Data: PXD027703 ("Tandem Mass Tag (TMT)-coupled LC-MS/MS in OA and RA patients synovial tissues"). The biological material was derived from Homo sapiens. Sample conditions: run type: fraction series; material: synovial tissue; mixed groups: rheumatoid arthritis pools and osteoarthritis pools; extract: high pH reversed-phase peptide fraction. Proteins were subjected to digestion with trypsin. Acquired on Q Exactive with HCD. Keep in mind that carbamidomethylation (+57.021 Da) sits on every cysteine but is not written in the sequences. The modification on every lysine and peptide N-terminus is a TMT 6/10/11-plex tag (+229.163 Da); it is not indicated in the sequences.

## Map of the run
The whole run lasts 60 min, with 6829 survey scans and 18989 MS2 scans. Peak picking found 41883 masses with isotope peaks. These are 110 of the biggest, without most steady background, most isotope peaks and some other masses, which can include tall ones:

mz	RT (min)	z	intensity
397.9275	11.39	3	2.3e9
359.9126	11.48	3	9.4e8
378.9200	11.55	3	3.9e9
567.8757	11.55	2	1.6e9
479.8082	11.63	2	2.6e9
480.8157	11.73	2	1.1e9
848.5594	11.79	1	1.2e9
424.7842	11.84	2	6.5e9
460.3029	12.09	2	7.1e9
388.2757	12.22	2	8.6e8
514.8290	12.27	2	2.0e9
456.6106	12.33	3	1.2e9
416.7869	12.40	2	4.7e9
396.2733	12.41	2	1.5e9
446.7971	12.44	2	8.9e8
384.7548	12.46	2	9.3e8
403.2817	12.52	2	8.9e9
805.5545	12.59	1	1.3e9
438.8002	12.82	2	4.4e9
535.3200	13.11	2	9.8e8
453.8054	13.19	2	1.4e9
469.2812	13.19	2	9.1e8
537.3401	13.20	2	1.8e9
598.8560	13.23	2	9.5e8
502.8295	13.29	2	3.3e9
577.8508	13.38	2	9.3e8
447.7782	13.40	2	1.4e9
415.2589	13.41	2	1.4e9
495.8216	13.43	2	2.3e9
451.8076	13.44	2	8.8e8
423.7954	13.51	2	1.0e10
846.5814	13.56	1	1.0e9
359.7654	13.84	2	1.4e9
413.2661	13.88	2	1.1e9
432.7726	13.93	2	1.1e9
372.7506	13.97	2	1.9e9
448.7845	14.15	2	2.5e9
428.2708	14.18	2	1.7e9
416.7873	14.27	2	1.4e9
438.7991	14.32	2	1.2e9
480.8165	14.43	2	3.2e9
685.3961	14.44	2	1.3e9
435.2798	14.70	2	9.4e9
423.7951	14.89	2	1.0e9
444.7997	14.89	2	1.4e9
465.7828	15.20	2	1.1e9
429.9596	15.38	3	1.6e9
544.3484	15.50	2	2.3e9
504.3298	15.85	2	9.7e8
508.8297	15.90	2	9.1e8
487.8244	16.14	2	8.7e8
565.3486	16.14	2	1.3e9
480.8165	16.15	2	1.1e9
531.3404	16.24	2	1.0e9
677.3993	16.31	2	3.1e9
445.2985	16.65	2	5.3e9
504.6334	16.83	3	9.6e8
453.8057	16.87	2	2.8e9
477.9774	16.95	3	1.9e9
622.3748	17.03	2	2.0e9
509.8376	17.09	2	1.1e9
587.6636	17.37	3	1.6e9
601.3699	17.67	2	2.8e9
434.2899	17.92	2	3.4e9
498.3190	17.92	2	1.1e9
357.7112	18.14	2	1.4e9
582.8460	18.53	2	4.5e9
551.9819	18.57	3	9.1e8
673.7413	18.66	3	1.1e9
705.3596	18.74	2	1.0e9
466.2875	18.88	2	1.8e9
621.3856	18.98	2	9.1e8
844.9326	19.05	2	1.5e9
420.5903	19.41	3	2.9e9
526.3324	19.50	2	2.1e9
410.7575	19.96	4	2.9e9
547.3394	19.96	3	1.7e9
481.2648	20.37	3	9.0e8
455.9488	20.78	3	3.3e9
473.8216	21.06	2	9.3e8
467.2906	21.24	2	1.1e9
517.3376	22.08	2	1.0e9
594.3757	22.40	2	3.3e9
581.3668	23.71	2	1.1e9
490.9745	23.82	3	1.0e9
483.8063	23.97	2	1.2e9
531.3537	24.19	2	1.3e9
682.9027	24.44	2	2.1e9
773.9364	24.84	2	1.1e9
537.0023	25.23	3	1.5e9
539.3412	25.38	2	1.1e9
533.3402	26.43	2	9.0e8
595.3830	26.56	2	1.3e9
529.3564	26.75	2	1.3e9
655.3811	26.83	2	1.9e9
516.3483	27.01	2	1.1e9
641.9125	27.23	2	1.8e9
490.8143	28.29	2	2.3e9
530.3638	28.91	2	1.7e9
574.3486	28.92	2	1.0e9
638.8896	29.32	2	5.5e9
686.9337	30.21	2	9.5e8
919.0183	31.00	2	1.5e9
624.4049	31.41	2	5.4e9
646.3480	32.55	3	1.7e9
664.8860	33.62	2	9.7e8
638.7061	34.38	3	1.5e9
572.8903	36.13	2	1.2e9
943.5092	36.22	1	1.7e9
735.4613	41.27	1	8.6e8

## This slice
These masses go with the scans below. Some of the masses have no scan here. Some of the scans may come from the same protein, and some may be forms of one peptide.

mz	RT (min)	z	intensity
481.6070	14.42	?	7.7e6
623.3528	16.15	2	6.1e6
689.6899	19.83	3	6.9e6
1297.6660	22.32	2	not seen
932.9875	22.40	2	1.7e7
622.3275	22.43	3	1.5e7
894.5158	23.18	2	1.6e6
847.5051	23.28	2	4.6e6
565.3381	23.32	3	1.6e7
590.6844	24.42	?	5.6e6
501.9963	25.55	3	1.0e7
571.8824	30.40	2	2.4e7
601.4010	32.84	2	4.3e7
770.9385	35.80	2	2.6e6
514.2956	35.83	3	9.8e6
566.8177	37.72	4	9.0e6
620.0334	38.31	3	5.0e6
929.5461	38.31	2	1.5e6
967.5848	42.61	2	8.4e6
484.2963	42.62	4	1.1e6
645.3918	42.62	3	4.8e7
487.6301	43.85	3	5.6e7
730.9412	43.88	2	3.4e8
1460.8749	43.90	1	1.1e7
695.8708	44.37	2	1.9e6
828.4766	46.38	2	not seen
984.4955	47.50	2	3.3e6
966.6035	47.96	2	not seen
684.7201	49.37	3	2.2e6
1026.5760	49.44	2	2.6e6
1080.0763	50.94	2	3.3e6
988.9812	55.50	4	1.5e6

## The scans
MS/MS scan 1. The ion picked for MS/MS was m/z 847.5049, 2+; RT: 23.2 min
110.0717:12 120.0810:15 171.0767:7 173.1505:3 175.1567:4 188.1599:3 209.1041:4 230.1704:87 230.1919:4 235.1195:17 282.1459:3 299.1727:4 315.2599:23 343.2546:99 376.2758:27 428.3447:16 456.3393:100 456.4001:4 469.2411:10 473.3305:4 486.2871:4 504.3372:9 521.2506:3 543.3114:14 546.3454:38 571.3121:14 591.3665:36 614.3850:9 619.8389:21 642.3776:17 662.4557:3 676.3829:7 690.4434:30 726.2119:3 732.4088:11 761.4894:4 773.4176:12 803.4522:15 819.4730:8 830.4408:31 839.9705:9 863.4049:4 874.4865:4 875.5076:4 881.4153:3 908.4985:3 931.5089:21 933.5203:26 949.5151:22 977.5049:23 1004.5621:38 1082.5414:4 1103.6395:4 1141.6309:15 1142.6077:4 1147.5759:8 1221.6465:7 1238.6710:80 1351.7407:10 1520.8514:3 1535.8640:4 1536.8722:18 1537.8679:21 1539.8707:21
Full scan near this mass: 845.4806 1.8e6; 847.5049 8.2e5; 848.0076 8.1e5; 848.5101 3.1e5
Peaks accounted for:
110.07	Imm-H
209.10	int(HA)
230.17	cleaved tag
235.12	int(PH)
315.26	a_1
343.25	b_1
376.28	y_1
428.34	a_2
456.34	b_2
504.34	y_2
543.31	b_8-H2O(2+)
571.31	y_8(2+)
591.37	y_3
619.84	y_9(2+)
662.46	a_4
676.38	y_10(2+)
690.44	b_4
761.49	b_5
819.47	y_5
933.52	y_6
1004.56	b_7
1103.64	b_8
1141.63	y_8
1221.65	y_9-NH3
1238.67	y_9
1351.74	y_10
Rank 1: LLPHANEVSQK (confidence 99%)
Source protein: Apolipoprotein A-IV (APOA4, P06727)

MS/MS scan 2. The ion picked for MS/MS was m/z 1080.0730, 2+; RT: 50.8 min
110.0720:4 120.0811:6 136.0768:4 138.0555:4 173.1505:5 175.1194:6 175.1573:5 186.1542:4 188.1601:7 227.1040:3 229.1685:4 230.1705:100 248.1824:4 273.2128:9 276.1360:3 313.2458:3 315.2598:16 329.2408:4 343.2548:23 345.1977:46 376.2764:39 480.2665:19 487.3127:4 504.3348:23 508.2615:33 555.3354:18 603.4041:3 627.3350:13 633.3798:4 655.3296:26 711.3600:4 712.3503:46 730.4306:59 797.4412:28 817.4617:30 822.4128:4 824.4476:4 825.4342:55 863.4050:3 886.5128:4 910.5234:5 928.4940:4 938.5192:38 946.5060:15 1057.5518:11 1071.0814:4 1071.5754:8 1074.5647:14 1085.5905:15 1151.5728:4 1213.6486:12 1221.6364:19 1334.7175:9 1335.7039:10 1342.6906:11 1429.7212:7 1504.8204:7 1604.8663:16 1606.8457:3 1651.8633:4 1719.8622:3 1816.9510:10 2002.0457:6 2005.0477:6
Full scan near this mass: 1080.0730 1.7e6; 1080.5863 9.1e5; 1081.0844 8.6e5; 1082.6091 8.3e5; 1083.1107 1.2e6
Peaks accounted for:
120.08	Imm-F
136.08	Imm-Y
227.10	int(PE)
230.17	cleaved tag
276.14	int(FQ)
345.20	b_1
376.28	y_1
480.27	a_2
487.31	y_2-NH3
504.33	y_2
508.26	b_2
627.34	a_3
633.38	y_3
655.33	b_3
712.35	b_4
730.43	y_4
797.44	a_5
817.46	y_5
825.43	b_5
910.52	a_6
928.49	y_6-H2O
938.52	b_6
946.51	y_6
1071.08	parent-H2O(2+)
1071.58	parent-H2O(2+) isotope
1074.56	y_7
1085.59	b_7
1213.65	b_8
1221.64	y_8
1334.72	y_9
1342.69	b_9
1429.72	b_10
1504.82	y_11
Rank 1: DYFGLLFQESPEQK (confidence 99%)
Source protein: Band 4.1-like protein 2 (EPB41L2, O43491)

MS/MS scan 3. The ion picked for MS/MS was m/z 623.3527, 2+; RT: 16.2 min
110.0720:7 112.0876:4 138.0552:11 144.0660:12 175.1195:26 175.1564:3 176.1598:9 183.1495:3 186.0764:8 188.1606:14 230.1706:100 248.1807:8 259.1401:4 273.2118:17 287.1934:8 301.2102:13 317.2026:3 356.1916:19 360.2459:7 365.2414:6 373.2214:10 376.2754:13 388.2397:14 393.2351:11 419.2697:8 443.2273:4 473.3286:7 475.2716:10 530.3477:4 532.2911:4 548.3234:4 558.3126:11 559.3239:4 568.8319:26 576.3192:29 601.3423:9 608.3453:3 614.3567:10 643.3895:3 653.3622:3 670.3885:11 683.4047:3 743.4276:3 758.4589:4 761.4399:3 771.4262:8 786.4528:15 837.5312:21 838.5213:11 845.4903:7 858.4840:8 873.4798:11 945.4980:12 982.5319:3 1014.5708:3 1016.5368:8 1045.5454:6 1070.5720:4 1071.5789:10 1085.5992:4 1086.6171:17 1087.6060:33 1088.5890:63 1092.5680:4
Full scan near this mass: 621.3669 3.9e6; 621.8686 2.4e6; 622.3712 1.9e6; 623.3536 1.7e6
Peaks accounted for:
112.09	Imm-R-NH3
175.12	y_1
230.17	cleaved tag
259.14	y_2-NH3
273.21	a_1
301.21	b_1
356.19	y_3-NH3
360.25	a_2
373.22	y_3
388.24	b_2
443.23	y_4-NH3
475.27	b_3
548.32	a_4
558.31	b_4-H2O
576.32	b_4
614.36	parent-H2O(2+)
653.36	y_6-NH3
670.39	y_6
758.46	a_6
771.43	y_7
786.45	b_6
845.49	a_7
858.48	y_8
873.48	b_7
945.50	y_9
1071.58	b_9
Rank 1: ASSTPLSPTR (confidence 99%)
Source protein: Prelamin-A/C (LMNA, P02545)

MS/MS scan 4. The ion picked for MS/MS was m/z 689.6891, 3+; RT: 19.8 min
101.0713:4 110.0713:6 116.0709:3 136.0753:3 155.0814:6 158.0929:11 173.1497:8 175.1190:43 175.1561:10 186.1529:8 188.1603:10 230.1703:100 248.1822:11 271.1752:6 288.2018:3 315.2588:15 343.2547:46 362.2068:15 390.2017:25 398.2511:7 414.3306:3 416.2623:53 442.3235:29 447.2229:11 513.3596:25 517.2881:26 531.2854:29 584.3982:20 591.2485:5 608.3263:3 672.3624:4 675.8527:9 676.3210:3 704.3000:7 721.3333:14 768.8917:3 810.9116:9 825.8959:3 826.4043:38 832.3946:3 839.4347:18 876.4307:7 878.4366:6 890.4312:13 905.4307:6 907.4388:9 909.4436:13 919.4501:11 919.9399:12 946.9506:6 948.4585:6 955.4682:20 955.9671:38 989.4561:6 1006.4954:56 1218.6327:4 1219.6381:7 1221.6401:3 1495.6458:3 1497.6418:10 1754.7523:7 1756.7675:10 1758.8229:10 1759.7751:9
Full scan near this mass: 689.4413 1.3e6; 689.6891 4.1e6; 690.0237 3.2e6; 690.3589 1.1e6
Peaks accounted for:
101.07	Imm-Q
136.08	Imm-Y
158.09	y_1-NH3
175.12	y_1
230.17	cleaved tag
271.18	y_2-NH3
288.20	y_2
362.21	a_1
390.20	b_1
398.25	y_3-H2O
416.26	y_3
447.22	b_2
531.29	y_4
608.33	b_7(2+)
704.30	b_4
768.89	b_10(2+)
826.40	b_11(2+)
839.43	y_13(2+)
890.43	b_12(2+)
909.44	y_8
1006.50	y_9
Rank 1: CGPCKPGYTGDQIR (confidence 99%)
Source protein: Thrombospondin-4 (THBS4, P35443)

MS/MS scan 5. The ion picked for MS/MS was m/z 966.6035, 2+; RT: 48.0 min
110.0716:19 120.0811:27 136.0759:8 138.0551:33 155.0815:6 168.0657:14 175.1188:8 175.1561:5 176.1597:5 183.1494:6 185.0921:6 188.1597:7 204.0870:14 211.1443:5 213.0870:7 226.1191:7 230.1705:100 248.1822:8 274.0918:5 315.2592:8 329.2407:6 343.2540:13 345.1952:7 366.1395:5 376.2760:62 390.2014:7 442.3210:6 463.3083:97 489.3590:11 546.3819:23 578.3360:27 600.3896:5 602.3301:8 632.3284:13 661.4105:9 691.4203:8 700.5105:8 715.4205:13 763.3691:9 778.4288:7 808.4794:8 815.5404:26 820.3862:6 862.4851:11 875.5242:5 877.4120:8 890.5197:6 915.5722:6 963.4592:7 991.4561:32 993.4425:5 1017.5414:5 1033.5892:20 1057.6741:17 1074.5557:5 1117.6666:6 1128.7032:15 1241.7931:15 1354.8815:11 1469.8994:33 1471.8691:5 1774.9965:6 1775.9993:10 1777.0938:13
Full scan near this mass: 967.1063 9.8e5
Peaks accounted for:
230.17	cleaved tag
315.26	a_1
343.25	b_1
376.28	y_1
463.31	y_2
578.34	y_3
691.42	y_4
700.51	b_2
715.42	int(KDLE)
815.54	b_3
1057.67	b_5
1117.67	y_8
1128.70	b_6
1241.79	b_7
1354.88	b_8
1469.90	b_9
Rank 1: LKDLEALLN(deam)SK (confidence 99%)
Source protein: Prelamin-A/C (LMNA, P02545)

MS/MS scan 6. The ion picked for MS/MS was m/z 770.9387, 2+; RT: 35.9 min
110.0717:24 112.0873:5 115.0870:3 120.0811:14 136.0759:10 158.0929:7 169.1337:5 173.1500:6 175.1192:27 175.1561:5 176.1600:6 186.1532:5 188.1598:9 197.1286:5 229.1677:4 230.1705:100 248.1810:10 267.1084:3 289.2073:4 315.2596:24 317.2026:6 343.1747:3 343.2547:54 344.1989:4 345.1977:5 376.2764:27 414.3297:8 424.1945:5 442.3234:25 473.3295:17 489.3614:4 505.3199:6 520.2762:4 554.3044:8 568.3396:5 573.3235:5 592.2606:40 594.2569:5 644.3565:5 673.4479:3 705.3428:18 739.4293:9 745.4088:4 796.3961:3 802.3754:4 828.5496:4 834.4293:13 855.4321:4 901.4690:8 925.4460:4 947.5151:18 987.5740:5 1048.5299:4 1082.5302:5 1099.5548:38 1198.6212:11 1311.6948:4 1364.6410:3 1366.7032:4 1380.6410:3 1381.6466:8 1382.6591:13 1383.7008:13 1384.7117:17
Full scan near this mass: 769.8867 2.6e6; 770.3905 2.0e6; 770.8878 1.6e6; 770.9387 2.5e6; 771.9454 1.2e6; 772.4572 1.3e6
Peaks accounted for:
110.07	Imm-H
112.09	Imm-R-NH3
120.08	Imm-F
158.09	y_1-NH3
175.12	y_1
230.17	cleaved tag
315.26	a_1
343.25	b_1
344.20	int(VPF)
414.33	a_2
424.19	y_3-NH3
442.32	b_2
554.30	y_4
855.43	y_7
987.57	b_7
1082.53	y_9-NH3
1099.55	y_9
1198.62	y_10
Rank 1: LVPFATELHER (confidence 99%)
Source protein: Apolipoprotein A-IV (APOA4, P06727)

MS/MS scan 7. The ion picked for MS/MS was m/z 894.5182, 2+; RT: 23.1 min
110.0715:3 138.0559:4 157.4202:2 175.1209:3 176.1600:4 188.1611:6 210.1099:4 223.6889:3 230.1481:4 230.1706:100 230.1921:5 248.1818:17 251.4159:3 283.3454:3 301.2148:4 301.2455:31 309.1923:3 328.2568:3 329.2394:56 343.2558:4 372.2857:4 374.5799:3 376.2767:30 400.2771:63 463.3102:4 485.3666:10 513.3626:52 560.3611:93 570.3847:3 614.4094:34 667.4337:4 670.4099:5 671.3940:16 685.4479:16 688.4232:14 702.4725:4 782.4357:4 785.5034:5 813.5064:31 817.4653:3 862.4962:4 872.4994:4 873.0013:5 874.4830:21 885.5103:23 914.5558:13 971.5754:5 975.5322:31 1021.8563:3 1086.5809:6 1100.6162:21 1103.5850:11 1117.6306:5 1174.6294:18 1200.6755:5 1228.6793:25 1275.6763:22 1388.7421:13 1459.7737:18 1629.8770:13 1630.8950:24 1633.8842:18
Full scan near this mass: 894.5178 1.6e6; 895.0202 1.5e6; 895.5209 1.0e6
Peaks accounted for:
230.17	cleaved tag
301.25	a_1
329.24	b_1
372.29	a_2
376.28	y_1
400.28	b_2
463.31	y_2
485.37	a_3
513.36	b_3
560.36	y_3
614.41	b_4
667.43	b_5-H2O
670.41	y_4-H2O
671.39	y_4-NH3
685.45	b_5
688.42	y_4
813.51	b_6
817.47	y_5
874.48	y_6
885.51	parent-H2O(2+)
914.56	b_7
971.58	b_8
975.53	y_7
1100.62	b_9
1103.59	y_8
1174.63	y_9
1200.68	a_10
1228.68	b_10
1275.68	y_10
Rank 1: VALTAQTGEQPSK (confidence 99%)
Source protein: Protein 4.2 (EPB42, P16452)

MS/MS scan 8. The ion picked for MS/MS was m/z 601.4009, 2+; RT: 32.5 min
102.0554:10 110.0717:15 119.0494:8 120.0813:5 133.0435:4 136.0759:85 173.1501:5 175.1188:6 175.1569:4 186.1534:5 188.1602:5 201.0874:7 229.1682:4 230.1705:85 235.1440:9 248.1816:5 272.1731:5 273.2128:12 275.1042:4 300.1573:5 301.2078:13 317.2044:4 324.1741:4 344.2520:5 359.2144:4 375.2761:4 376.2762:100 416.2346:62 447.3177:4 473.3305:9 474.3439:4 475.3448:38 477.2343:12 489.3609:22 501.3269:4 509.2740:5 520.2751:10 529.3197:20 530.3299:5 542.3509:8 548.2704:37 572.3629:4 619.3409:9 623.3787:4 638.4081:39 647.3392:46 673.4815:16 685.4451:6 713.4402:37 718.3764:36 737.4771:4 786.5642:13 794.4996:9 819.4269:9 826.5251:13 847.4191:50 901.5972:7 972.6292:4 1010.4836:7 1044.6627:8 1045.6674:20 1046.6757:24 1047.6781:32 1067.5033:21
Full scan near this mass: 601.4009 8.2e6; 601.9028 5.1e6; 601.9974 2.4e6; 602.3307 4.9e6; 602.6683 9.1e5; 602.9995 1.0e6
Peaks accounted for:
230.17	cleaved tag
273.21	a_1
300.16	int(DIA)
301.21	b_1
376.28	y_1
416.23	b_2
489.36	y_2
501.33	a_3
529.32	b_3
673.48	y_4
685.45	a_5
713.44	b_5
786.56	y_5
826.53	b_6
901.60	y_6
Rank 1: ADIALIK (confidence 75%); else ADIAILK (confidence 5%); else ADIALLK (confidence 5%)
Mass alone cannot separate the I and L versions.
Source protein: Serine protease HTRA1 (HTRA1, Q92743) (or a close relative)

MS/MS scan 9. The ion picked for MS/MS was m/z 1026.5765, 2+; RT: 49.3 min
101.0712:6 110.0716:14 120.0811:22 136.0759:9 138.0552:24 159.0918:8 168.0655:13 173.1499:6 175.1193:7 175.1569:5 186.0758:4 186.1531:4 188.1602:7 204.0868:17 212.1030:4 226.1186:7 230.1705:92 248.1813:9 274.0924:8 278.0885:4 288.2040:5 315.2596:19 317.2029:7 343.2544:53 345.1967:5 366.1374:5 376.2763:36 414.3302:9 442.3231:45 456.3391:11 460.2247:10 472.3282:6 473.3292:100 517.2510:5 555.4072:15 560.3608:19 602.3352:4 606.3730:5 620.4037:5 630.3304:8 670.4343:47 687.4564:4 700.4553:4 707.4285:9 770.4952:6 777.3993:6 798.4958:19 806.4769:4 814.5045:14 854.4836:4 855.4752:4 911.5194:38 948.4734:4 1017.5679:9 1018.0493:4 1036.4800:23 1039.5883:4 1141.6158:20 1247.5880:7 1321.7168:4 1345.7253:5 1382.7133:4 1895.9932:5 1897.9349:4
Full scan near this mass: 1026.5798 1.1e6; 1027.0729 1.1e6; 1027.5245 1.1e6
Peaks accounted for:
101.07	Imm-Q
120.08	Imm-F
230.17	cleaved tag
315.26	a_1
343.25	b_1
376.28	y_1
414.33	a_2
442.32	b_2
473.33	y_2
555.41	b_3
560.36	y_3
670.43	b_4
707.43	y_4
770.50	a_5
798.50	b_5
911.52	y_6
1017.57	parent-H2O(2+)
1345.73	b_10
1382.71	y_10
Rank 1: LVIDQIDN(deam)GFFSPK (confidence 99%)
Source protein: Glycogen phosphorylase, liver form (PYGL, P06737)

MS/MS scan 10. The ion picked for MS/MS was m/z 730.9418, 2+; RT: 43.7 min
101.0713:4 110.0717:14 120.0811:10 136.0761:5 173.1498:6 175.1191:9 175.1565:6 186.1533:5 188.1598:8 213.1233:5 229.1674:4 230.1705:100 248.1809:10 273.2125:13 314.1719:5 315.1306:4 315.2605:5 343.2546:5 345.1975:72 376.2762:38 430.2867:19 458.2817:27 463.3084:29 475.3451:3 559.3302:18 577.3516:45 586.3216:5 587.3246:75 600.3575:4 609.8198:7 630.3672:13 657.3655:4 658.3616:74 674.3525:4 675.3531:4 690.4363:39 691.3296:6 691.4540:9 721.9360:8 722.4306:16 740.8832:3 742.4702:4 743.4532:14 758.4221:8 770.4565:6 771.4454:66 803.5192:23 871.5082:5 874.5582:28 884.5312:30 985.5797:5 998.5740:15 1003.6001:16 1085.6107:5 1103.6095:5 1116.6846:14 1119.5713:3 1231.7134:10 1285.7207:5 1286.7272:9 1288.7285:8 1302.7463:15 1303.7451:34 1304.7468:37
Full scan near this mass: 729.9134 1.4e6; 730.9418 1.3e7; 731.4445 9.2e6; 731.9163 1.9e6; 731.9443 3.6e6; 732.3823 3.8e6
Against scan 5, the neutral mass is about 471.32 Da lighter. Recurring here: scan 5's y_1 and y_2. Shifted by that mass: that scan's b_9 to 998.57 (b_7 here).
Peaks accounted for:
230.17	cleaved tag
314.17	int(LEA)
345.20	b_1
376.28	y_1
430.29	a_2
458.28	b_2
463.31	y_2
559.33	a_3
577.35	y_3
587.32	b_3
630.37	a_4
658.36	b_4
690.44	y_4
721.94	parent-H2O(2+)
722.43	parent-NH3(2+)
743.45	a_5
771.45	b_5
803.52	y_5
874.56	y_6
884.53	b_6
998.57	b_7
1003.60	y_7
1085.61	b_8
1116.68	y_8
Rank 1: DLEALLNSK (confidence 99%)
Source protein: Prelamin-A/C (LMNA, P02545)

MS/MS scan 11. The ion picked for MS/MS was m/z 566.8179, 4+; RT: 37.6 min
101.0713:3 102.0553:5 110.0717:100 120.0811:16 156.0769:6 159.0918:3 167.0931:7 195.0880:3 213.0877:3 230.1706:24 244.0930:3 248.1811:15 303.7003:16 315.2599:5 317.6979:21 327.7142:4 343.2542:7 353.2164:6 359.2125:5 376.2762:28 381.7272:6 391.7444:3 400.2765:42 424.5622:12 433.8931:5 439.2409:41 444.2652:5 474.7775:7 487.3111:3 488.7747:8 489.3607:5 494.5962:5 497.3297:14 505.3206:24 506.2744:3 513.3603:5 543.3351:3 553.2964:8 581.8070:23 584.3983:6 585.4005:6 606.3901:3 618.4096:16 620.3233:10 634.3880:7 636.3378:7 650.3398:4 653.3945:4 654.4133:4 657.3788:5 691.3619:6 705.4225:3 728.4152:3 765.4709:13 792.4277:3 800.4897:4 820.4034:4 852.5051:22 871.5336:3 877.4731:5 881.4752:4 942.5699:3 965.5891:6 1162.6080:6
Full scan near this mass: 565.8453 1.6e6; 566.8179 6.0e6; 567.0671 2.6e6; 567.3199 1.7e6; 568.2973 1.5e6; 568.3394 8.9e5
Peaks accounted for:
102.06	Imm-E
110.07	Imm-H
120.08	Imm-F
167.09	int(GH-CO)
195.09	int(GH)
230.17	cleaved tag
244.09	int(AGD)
315.26	a_1
317.70	b_4(2+)
343.25	b_1
353.22	b_5(2+)
376.28	y_1
381.73	b_6(2+)
400.28	b_2
433.89	b_11(3+)
439.24	b_7(2+)
487.31	y_2-H2O
488.77	b_8(2+)
497.33	b_3
505.32	y_2
553.30	b_9(2+)
581.81	b_10(2+)
606.39	a_4
618.41	y_3
634.39	b_4
650.34	b_11(2+)
705.42	b_5
765.47	y_4
852.51	y_5
877.47	b_7
965.59	y_6
1162.61	b_10
Rank 1: LGPHAGDVEGHLSFLEK (confidence 99%)
Source protein: Apolipoprotein A-IV (APOA4, P06727)

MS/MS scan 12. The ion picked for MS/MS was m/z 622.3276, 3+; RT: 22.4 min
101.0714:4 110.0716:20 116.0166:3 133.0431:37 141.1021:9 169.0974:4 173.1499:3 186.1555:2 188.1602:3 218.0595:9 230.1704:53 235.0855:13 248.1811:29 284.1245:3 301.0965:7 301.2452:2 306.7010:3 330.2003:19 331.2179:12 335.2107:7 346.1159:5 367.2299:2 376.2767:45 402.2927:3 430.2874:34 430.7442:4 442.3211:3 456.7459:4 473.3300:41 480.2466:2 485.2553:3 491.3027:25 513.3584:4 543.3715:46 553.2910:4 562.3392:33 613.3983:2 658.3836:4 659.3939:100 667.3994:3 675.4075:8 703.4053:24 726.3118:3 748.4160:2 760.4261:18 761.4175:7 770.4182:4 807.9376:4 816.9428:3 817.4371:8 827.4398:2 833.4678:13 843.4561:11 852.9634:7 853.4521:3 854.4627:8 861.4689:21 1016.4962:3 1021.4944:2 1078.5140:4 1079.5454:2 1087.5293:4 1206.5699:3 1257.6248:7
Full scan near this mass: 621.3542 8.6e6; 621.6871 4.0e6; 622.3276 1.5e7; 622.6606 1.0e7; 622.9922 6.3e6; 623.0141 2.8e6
Peaks accounted for:
101.07	Imm-Q
133.04	Imm-C(cam)
141.10	int(PA-CO)
169.10	int(PA)
218.06	int(CG)
230.17	cleaved tag
284.12	int(PAD)
330.20	y_4(2+)
331.22	b_1
346.12	int(CGQ)
376.28	y_1
402.29	a_2
430.29	b_2
491.30	y_2
543.37	b_3
562.34	y_3
659.39	y_4
675.41	a_4
703.41	b_4
760.43	b_5
770.42	y_5-NH3
827.44	y_6-NH3
843.46	b_6-H2O
861.47	b_6
1021.49	b_7
1078.51	b_8
1087.53	y_8-H2O
1206.57	b_9
Rank 1: TVLCGTCGQPADK (confidence 99%)
Source protein: Prelamin-A/C (LMNA, P02545)

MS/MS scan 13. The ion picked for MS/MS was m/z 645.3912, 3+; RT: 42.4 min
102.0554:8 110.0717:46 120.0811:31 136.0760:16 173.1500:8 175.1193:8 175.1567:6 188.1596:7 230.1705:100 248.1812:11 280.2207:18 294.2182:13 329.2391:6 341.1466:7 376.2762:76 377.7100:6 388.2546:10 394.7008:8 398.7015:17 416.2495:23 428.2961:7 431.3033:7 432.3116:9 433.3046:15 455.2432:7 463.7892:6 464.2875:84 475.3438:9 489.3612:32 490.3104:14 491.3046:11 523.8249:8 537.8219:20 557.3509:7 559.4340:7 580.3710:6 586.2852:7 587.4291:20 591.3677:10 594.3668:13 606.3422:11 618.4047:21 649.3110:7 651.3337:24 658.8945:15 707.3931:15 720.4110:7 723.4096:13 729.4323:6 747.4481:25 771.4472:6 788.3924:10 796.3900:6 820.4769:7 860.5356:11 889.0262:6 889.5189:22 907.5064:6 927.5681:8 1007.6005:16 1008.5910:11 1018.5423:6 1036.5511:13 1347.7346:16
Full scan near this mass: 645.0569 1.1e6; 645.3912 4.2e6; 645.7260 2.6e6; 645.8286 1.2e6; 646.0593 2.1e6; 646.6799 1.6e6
Peaks accounted for:
102.06	Imm-E
120.08	Imm-F
230.17	cleaved tag
294.22	b_1(2+)
341.15	int(PQD)
376.28	y_1
464.29	b_4(2+)
489.36	y_2
537.82	b_5(2+)
559.43	a_1
587.43	b_1
594.37	b_6(2+)
618.40	y_3
723.41	b_8(2+)
729.43	y_4-H2O
747.45	y_4
860.54	y_5
927.57	b_4
1007.60	y_6
1347.73	y_9
Rank 1: KPQDFLEELK (confidence 99%)
Source protein: Thrombospondin-4 (THBS4, P35443)

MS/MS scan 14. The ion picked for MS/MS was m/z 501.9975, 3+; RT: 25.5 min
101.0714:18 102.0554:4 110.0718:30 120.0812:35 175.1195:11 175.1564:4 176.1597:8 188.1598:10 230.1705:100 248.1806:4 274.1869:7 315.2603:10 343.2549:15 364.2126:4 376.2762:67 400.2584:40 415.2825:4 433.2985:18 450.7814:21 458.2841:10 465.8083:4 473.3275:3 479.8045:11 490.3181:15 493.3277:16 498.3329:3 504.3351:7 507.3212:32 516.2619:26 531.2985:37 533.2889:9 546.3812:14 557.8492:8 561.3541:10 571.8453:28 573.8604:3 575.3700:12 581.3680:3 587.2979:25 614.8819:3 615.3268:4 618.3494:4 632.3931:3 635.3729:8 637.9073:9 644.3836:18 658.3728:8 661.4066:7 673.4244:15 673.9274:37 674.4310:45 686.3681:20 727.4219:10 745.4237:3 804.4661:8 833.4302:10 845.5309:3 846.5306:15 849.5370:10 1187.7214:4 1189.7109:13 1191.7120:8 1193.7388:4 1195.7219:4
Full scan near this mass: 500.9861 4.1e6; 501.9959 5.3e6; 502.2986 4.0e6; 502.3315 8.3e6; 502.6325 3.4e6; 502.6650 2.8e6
Peaks accounted for:
102.06	Imm-E
230.17	cleaved tag
315.26	a_1
343.25	b_1
376.28	y_1
415.28	b_3(2+)
433.30	y_2
479.80	b_4(2+)
546.38	y_3
581.37	y_6(2+)
804.47	y_5
Rank 1: LKEEIGK (confidence 95%)
Source protein: Apolipoprotein A-IV (APOA4, P06727) (or a close relative)

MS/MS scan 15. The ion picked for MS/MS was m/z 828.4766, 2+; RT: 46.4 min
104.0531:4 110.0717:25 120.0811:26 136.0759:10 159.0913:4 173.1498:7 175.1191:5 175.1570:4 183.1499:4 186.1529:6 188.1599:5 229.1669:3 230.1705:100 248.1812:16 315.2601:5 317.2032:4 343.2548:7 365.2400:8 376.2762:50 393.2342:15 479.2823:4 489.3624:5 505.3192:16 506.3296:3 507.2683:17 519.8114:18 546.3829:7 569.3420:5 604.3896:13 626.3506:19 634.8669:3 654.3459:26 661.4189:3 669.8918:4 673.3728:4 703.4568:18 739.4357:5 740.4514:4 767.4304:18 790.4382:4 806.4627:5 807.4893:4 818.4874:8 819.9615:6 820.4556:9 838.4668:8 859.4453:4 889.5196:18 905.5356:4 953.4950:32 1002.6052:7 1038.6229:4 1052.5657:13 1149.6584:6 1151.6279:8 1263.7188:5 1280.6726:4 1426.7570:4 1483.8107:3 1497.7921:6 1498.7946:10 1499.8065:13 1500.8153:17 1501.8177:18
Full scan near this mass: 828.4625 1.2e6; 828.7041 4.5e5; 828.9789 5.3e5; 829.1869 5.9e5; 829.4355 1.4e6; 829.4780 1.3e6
Peaks accounted for:
120.08	Imm-F
136.08	Imm-Y
230.17	cleaved tag
365.24	a_1
376.28	y_1
393.23	b_1
479.28	a_2
505.32	y_2
604.39	y_3
626.35	a_3
654.35	b_3
703.46	y_4
739.44	a_4
767.43	b_4
818.49	y_5
819.96	parent-NH3(2+)
820.46	b_5-H2O
838.47	b_5
889.52	y_6
953.50	b_6
1002.61	y_7
1052.57	b_7
1151.63	b_8
1263.72	y_9
1280.67	b_9
Rank 1: YNFIADVVEK (confidence 99%)
Source protein: Serine protease HTRA1 (HTRA1, Q92743) (or a close relative)

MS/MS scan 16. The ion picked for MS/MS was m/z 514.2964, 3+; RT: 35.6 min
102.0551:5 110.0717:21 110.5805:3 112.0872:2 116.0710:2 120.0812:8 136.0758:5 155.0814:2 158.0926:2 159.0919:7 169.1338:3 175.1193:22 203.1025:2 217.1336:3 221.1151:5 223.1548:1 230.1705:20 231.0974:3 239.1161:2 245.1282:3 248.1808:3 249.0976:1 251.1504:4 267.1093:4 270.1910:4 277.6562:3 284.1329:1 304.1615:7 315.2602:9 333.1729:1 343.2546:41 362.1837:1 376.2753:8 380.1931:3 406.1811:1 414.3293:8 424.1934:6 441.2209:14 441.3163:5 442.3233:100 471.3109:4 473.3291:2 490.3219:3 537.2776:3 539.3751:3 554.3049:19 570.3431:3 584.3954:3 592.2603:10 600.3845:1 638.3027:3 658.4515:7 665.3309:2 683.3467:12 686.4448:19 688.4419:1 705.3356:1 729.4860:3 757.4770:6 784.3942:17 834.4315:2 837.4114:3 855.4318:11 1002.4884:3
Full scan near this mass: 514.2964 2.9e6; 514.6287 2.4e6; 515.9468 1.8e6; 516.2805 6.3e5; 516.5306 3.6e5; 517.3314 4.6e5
The same neutral mass as scan 6, in a different charge state and at about the same time. The peaks in common include that scan's b_1, b_2, y_1, y_4 and y_7.
Peaks accounted for:
102.06	Imm-E
110.07	Imm-H
112.09	Imm-R-NH3
120.08	Imm-F
158.09	y_1-NH3
175.12	y_1
203.10	int(TE-CO)
217.13	int(PF-CO)
221.12	y_3(2+)
223.15	int(LH-CO)
230.17	cleaved tag
231.10	int(TE)
239.12	int(HE-CO)
245.13	int(PF)
249.10	int(HE-H2O)
251.15	int(LH)
267.11	int(HE)
277.66	y_4(2+)
304.16	y_2
315.26	a_1
333.17	y_5-H2O(2+)
343.25	b_1
362.18	int(ELH-H2O)
380.19	int(ELH)
414.33	a_2
424.19	y_3-NH3
441.22	y_3
442.32	b_2
537.28	y_4-NH3
539.38	b_3
554.30	y_4
658.45	a_4
665.33	y_5-H2O
683.35	y_5
686.44	b_4
729.49	a_5
757.48	b_5
784.39	y_6
855.43	y_7
Rank 1: LVPFATELHER (confidence 99%)
Source protein: Apolipoprotein A-IV (APOA4, P06727)

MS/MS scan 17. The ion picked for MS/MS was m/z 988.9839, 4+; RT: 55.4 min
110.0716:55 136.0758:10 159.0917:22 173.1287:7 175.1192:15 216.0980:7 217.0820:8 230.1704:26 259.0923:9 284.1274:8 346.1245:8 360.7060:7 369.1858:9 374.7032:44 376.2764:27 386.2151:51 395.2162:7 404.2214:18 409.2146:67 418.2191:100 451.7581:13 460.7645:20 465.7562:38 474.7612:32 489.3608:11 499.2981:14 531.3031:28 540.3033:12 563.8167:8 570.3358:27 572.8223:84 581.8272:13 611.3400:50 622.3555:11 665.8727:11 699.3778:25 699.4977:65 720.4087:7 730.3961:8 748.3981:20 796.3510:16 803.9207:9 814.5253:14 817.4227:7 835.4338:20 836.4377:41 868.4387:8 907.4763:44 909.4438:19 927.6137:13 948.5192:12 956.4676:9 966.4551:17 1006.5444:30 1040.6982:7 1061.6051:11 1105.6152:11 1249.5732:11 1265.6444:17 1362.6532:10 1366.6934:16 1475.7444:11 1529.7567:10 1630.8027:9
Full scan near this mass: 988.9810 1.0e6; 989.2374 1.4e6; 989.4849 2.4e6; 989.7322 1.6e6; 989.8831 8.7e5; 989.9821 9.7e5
Peaks accounted for:
110.07	Imm-H
136.08	Imm-Y
159.09	Imm-W
175.12	y_1
216.10	int(NT)
217.08	int(SE)
230.17	cleaved tag
259.09	int(EE)
346.12	int(SEE)
369.19	y_3-NH3
374.70	b_4(2+)
386.22	y_3
409.21	b_5-H2O(2+)
418.22	b_5(2+)
465.76	b_6-H2O(2+)
474.76	b_6(2+)
499.30	y_4
531.30	b_7(2+)
540.30	b_2
570.34	y_5
572.82	b_8-H2O(2+)
581.83	b_8(2+)
611.34	b_3
622.36	b_9-H2O(2+)
665.87	b_10-H2O(2+)
699.38	y_6
720.41	a_4
748.40	b_4
803.92	b_12(2+)
817.42	b_5-H2O
835.43	b_5
836.44	y_7
868.44	b_13(2+)
907.48	y_8
948.52	b_6
1006.54	y_9
1061.61	b_7
1105.62	y_10
1265.64	y_11
1366.69	y_12
1529.76	y_13
1630.80	y_14
Rank 1: YFAHSILTVSEEEWNTGETYTCVVAHEALPNR (confidence 99%)
Source protein: Immunoglobulin heavy constant mu (IGHM, P01871)

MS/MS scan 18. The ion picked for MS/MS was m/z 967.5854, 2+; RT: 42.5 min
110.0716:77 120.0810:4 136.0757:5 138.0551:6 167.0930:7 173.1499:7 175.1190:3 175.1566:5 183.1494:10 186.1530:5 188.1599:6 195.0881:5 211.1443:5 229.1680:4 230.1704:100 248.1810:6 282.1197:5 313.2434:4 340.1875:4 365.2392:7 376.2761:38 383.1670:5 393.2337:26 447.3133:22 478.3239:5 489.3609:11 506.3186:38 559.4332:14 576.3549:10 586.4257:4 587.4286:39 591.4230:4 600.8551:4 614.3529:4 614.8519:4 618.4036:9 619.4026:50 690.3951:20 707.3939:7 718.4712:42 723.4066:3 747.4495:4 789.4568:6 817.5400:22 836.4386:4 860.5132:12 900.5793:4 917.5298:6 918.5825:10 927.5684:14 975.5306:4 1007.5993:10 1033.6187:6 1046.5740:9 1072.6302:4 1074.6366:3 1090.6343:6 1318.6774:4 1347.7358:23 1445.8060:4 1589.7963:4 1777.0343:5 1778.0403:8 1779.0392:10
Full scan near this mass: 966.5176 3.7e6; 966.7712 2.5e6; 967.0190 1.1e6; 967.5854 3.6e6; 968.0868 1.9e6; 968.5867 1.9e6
The same neutral mass as scan 13, at another charge and at about the same time. Shared peaks include that scan's b_4, b_8(2+), y_1, y_2, y_3, y_4, y_6 and y_9.
Peaks accounted for:
120.08	Imm-F
230.17	cleaved tag
376.28	y_1
489.36	y_2
559.43	a_1
587.43	b_1
618.40	y_3
723.41	b_8(2+)
747.45	y_4
927.57	b_4
1007.60	y_6
1074.64	b_5
1347.74	y_9
1445.81	b_8
Rank 1: KPQDFLEELK (confidence 99%)
Source protein: Thrombospondin-4 (THBS4, P35443)

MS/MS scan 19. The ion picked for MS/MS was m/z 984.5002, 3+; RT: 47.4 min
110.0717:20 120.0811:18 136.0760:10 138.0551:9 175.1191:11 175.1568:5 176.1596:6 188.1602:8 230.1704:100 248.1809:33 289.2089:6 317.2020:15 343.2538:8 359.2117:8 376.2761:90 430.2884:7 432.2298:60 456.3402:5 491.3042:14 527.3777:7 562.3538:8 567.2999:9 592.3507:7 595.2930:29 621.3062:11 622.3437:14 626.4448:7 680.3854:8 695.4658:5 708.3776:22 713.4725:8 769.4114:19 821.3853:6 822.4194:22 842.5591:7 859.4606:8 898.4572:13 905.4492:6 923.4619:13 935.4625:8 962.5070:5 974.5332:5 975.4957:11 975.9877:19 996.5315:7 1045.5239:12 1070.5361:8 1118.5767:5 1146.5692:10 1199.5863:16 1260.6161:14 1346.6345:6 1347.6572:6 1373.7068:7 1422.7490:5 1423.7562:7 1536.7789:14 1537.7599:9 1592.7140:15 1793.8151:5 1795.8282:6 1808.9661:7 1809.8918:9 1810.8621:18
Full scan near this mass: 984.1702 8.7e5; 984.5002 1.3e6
Peaks accounted for: nothing assigned
Rank 1: unknown

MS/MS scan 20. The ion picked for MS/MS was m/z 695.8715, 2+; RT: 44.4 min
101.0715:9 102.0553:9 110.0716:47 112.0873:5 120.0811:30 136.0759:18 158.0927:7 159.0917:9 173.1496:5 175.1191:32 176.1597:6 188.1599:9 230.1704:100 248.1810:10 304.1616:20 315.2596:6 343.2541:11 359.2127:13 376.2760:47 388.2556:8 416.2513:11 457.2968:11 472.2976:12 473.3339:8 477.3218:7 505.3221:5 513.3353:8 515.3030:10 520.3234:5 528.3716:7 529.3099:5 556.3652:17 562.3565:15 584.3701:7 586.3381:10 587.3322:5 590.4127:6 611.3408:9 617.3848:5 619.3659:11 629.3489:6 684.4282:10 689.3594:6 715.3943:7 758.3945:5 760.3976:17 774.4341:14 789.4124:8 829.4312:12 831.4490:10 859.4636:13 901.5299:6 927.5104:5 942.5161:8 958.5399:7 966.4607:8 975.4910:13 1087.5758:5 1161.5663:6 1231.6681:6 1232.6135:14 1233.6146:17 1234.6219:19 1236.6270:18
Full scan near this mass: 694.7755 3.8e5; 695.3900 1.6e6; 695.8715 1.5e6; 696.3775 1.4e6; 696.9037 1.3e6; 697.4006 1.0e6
Peaks accounted for:
102.06	Imm-E
112.09	Imm-R-NH3
158.09	y_1-NH3
159.09	Imm-W
175.12	y_1
230.17	cleaved tag
304.16	y_2
388.26	a_1
416.25	b_1
689.36	b_3
760.40	b_4
789.41	y_7
859.46	b_5
958.54	b_6
975.49	y_8
1087.58	b_7
Rank 1: WWSAVVEER (confidence 99%)
Source protein: Protein 4.2 (EPB42, P16452)

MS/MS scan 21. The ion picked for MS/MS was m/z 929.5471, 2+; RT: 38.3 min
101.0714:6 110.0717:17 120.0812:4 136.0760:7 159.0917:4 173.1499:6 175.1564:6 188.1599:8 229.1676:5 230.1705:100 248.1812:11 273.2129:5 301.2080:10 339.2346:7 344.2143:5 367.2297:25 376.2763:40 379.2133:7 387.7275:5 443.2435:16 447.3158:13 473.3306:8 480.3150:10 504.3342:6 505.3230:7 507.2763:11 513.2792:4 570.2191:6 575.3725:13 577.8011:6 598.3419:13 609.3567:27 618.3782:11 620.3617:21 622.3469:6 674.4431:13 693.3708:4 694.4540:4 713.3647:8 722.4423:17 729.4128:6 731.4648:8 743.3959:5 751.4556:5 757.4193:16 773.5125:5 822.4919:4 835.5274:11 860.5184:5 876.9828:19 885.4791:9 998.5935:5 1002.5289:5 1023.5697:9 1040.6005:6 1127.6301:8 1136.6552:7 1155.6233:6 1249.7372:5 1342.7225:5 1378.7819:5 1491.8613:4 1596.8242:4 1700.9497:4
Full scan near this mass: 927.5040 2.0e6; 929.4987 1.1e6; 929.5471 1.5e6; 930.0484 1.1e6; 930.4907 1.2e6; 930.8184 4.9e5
Peaks accounted for:
101.07	Imm-Q
110.07	Imm-H
136.08	Imm-Y
230.17	cleaved tag
339.23	a_1
367.23	b_1
376.28	y_1
480.32	b_2
504.33	y_2
609.36	b_3
618.38	y_3
722.44	b_4
731.46	y_4
835.53	b_5
998.59	b_6
1023.57	y_6
1127.63	b_7
1136.66	y_7
1249.74	y_8
1378.78	y_9
1491.86	y_10
Rank 1: HLEIIYEINQK (confidence 99%)
Source protein: Glycogen phosphorylase, liver form (PYGL, P06737)

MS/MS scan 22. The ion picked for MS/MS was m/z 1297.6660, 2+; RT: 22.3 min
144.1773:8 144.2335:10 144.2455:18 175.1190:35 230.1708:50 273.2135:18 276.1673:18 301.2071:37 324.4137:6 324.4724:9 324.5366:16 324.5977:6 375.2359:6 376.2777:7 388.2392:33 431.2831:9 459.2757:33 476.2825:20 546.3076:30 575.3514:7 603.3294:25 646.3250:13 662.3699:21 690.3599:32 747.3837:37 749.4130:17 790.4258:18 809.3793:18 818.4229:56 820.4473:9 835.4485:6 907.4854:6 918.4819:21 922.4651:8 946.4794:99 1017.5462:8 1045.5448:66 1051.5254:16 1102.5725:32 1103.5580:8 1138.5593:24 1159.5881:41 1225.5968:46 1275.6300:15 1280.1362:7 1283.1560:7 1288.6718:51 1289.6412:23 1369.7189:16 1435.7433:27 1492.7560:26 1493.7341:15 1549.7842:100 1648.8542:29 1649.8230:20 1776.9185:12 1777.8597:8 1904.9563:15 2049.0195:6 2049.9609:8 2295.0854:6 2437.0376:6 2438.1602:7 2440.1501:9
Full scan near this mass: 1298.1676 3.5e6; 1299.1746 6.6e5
Peaks accounted for:
175.12	y_1
230.17	cleaved tag
273.21	a_1
276.17	y_2
301.21	b_1
375.24	y_3
388.24	b_2
431.28	a_3
459.28	b_3
476.28	y_4
546.31	b_4
575.35	y_5
603.33	b_5
662.37	a_6
690.36	b_6
747.38	b_7
749.41	y_7
790.43	a_8
818.42	b_8
820.45	y_8
907.49	y_9
918.48	a_9
946.48	b_9
1017.55	a_10
1045.54	b_10
1051.53	y_11
1102.57	b_11
1138.56	y_12
1159.59	b_12
1225.60	y_13
1288.67	parent-H2O(2+)
1369.72	b_14
1435.74	y_15
1492.76	y_16
1549.78	y_17
1648.85	y_18
1776.92	y_19
1904.96	y_21
2049.02	y_23
Rank 1: ASASGSGAQVGGPISSGSSASSVTVTR (confidence 99%)
Source protein: Prelamin-A/C (LMNA, P02545)

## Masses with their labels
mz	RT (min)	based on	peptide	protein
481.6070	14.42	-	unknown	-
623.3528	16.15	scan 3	ASSTPLSPTR	LMNA
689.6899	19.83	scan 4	CGPCKPGYTGDQIR	THBS4
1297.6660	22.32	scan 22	ASASGSGAQVGGPISSGSSASSVTVTR	LMNA
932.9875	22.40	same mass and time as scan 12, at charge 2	TVLCGTCGQPADK	LMNA
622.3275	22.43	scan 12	TVLCGTCGQPADK	LMNA
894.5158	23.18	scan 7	VALTAQTGEQPSK	EPB42
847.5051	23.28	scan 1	LLPHANEVSQK	APOA4
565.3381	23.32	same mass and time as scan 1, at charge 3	LLPHANEVSQK	APOA4
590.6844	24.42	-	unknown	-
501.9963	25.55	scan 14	LKEEIGK	APOA4 (or a close relative)
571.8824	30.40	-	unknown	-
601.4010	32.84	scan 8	ADIALIK (I or L uncertain)	HTRA1 (or a close relative)
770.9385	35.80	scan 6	LVPFATELHER	APOA4
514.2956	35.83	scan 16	LVPFATELHER	APOA4
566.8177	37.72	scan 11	LGPHAGDVEGHLSFLEK	APOA4
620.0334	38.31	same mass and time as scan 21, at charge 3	HLEIIYEINQK	PYGL
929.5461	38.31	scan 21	HLEIIYEINQK	PYGL
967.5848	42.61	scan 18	KPQDFLEELK	THBS4
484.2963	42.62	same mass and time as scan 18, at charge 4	KPQDFLEELK	THBS4
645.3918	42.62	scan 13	KPQDFLEELK	THBS4
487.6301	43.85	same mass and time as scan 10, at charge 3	DLEALLNSK	LMNA
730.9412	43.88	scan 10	DLEALLNSK	LMNA
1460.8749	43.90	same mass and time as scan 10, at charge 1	DLEALLNSK	LMNA
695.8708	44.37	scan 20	WWSAVVEER	EPB42
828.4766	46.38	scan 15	YNFIADVVEK	HTRA1 (or a close relative)
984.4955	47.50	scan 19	unknown	-
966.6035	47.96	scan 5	LKDLEALLN(deam)SK	LMNA
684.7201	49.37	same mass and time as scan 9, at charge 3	LVIDQIDN(deam)GFFSPK	PYGL
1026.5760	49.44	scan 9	LVIDQIDN(deam)GFFSPK	PYGL
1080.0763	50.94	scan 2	DYFGLLFQESPEQK	EPB41L2
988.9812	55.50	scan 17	YFAHSILTVSEEEWNTGETYTCVVAHEALPNR	IGHM

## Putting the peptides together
- Scans 1, 6, 11, 14 and 16: 4 peptides of Apolipoprotein A-IV (APOA4, P06727). These scans cover residues 80-90, 98-104, 113-123 and 329-345 of its 396 residues. 1 of the peptides could also come from a close relative.
- Scans 3, 5, 10, 12 and 22: 5 peptides of Prelamin-A/C (LMNA, P02545). These scans cover residues 16-25, 134-144 and 585-624 of its 664 residues.
- Scans 4, 13 and 18: 2 peptides of Thrombospondin-4 (THBS4, P35443). These scans cover residues 178-187 and 403-416 of its 961 residues.
- Scans 7 and 20: 2 peptides of Protein 4.2 (EPB42, P16452). These scans cover residues 59-71 and 89-97 of its 691 residues.
- Scans 8 and 15: 2 peptides of Serine protease HTRA1 (HTRA1, Q92743). These scans cover residues 169-178 and 249-255 of its 480 residues. Each could also come from a close relative.
- Scans 9 and 21: 2 peptides of Glycogen phosphorylase, liver form (PYGL, P06737). These scans cover residues 400-410 and 741-754 of its 847 residues.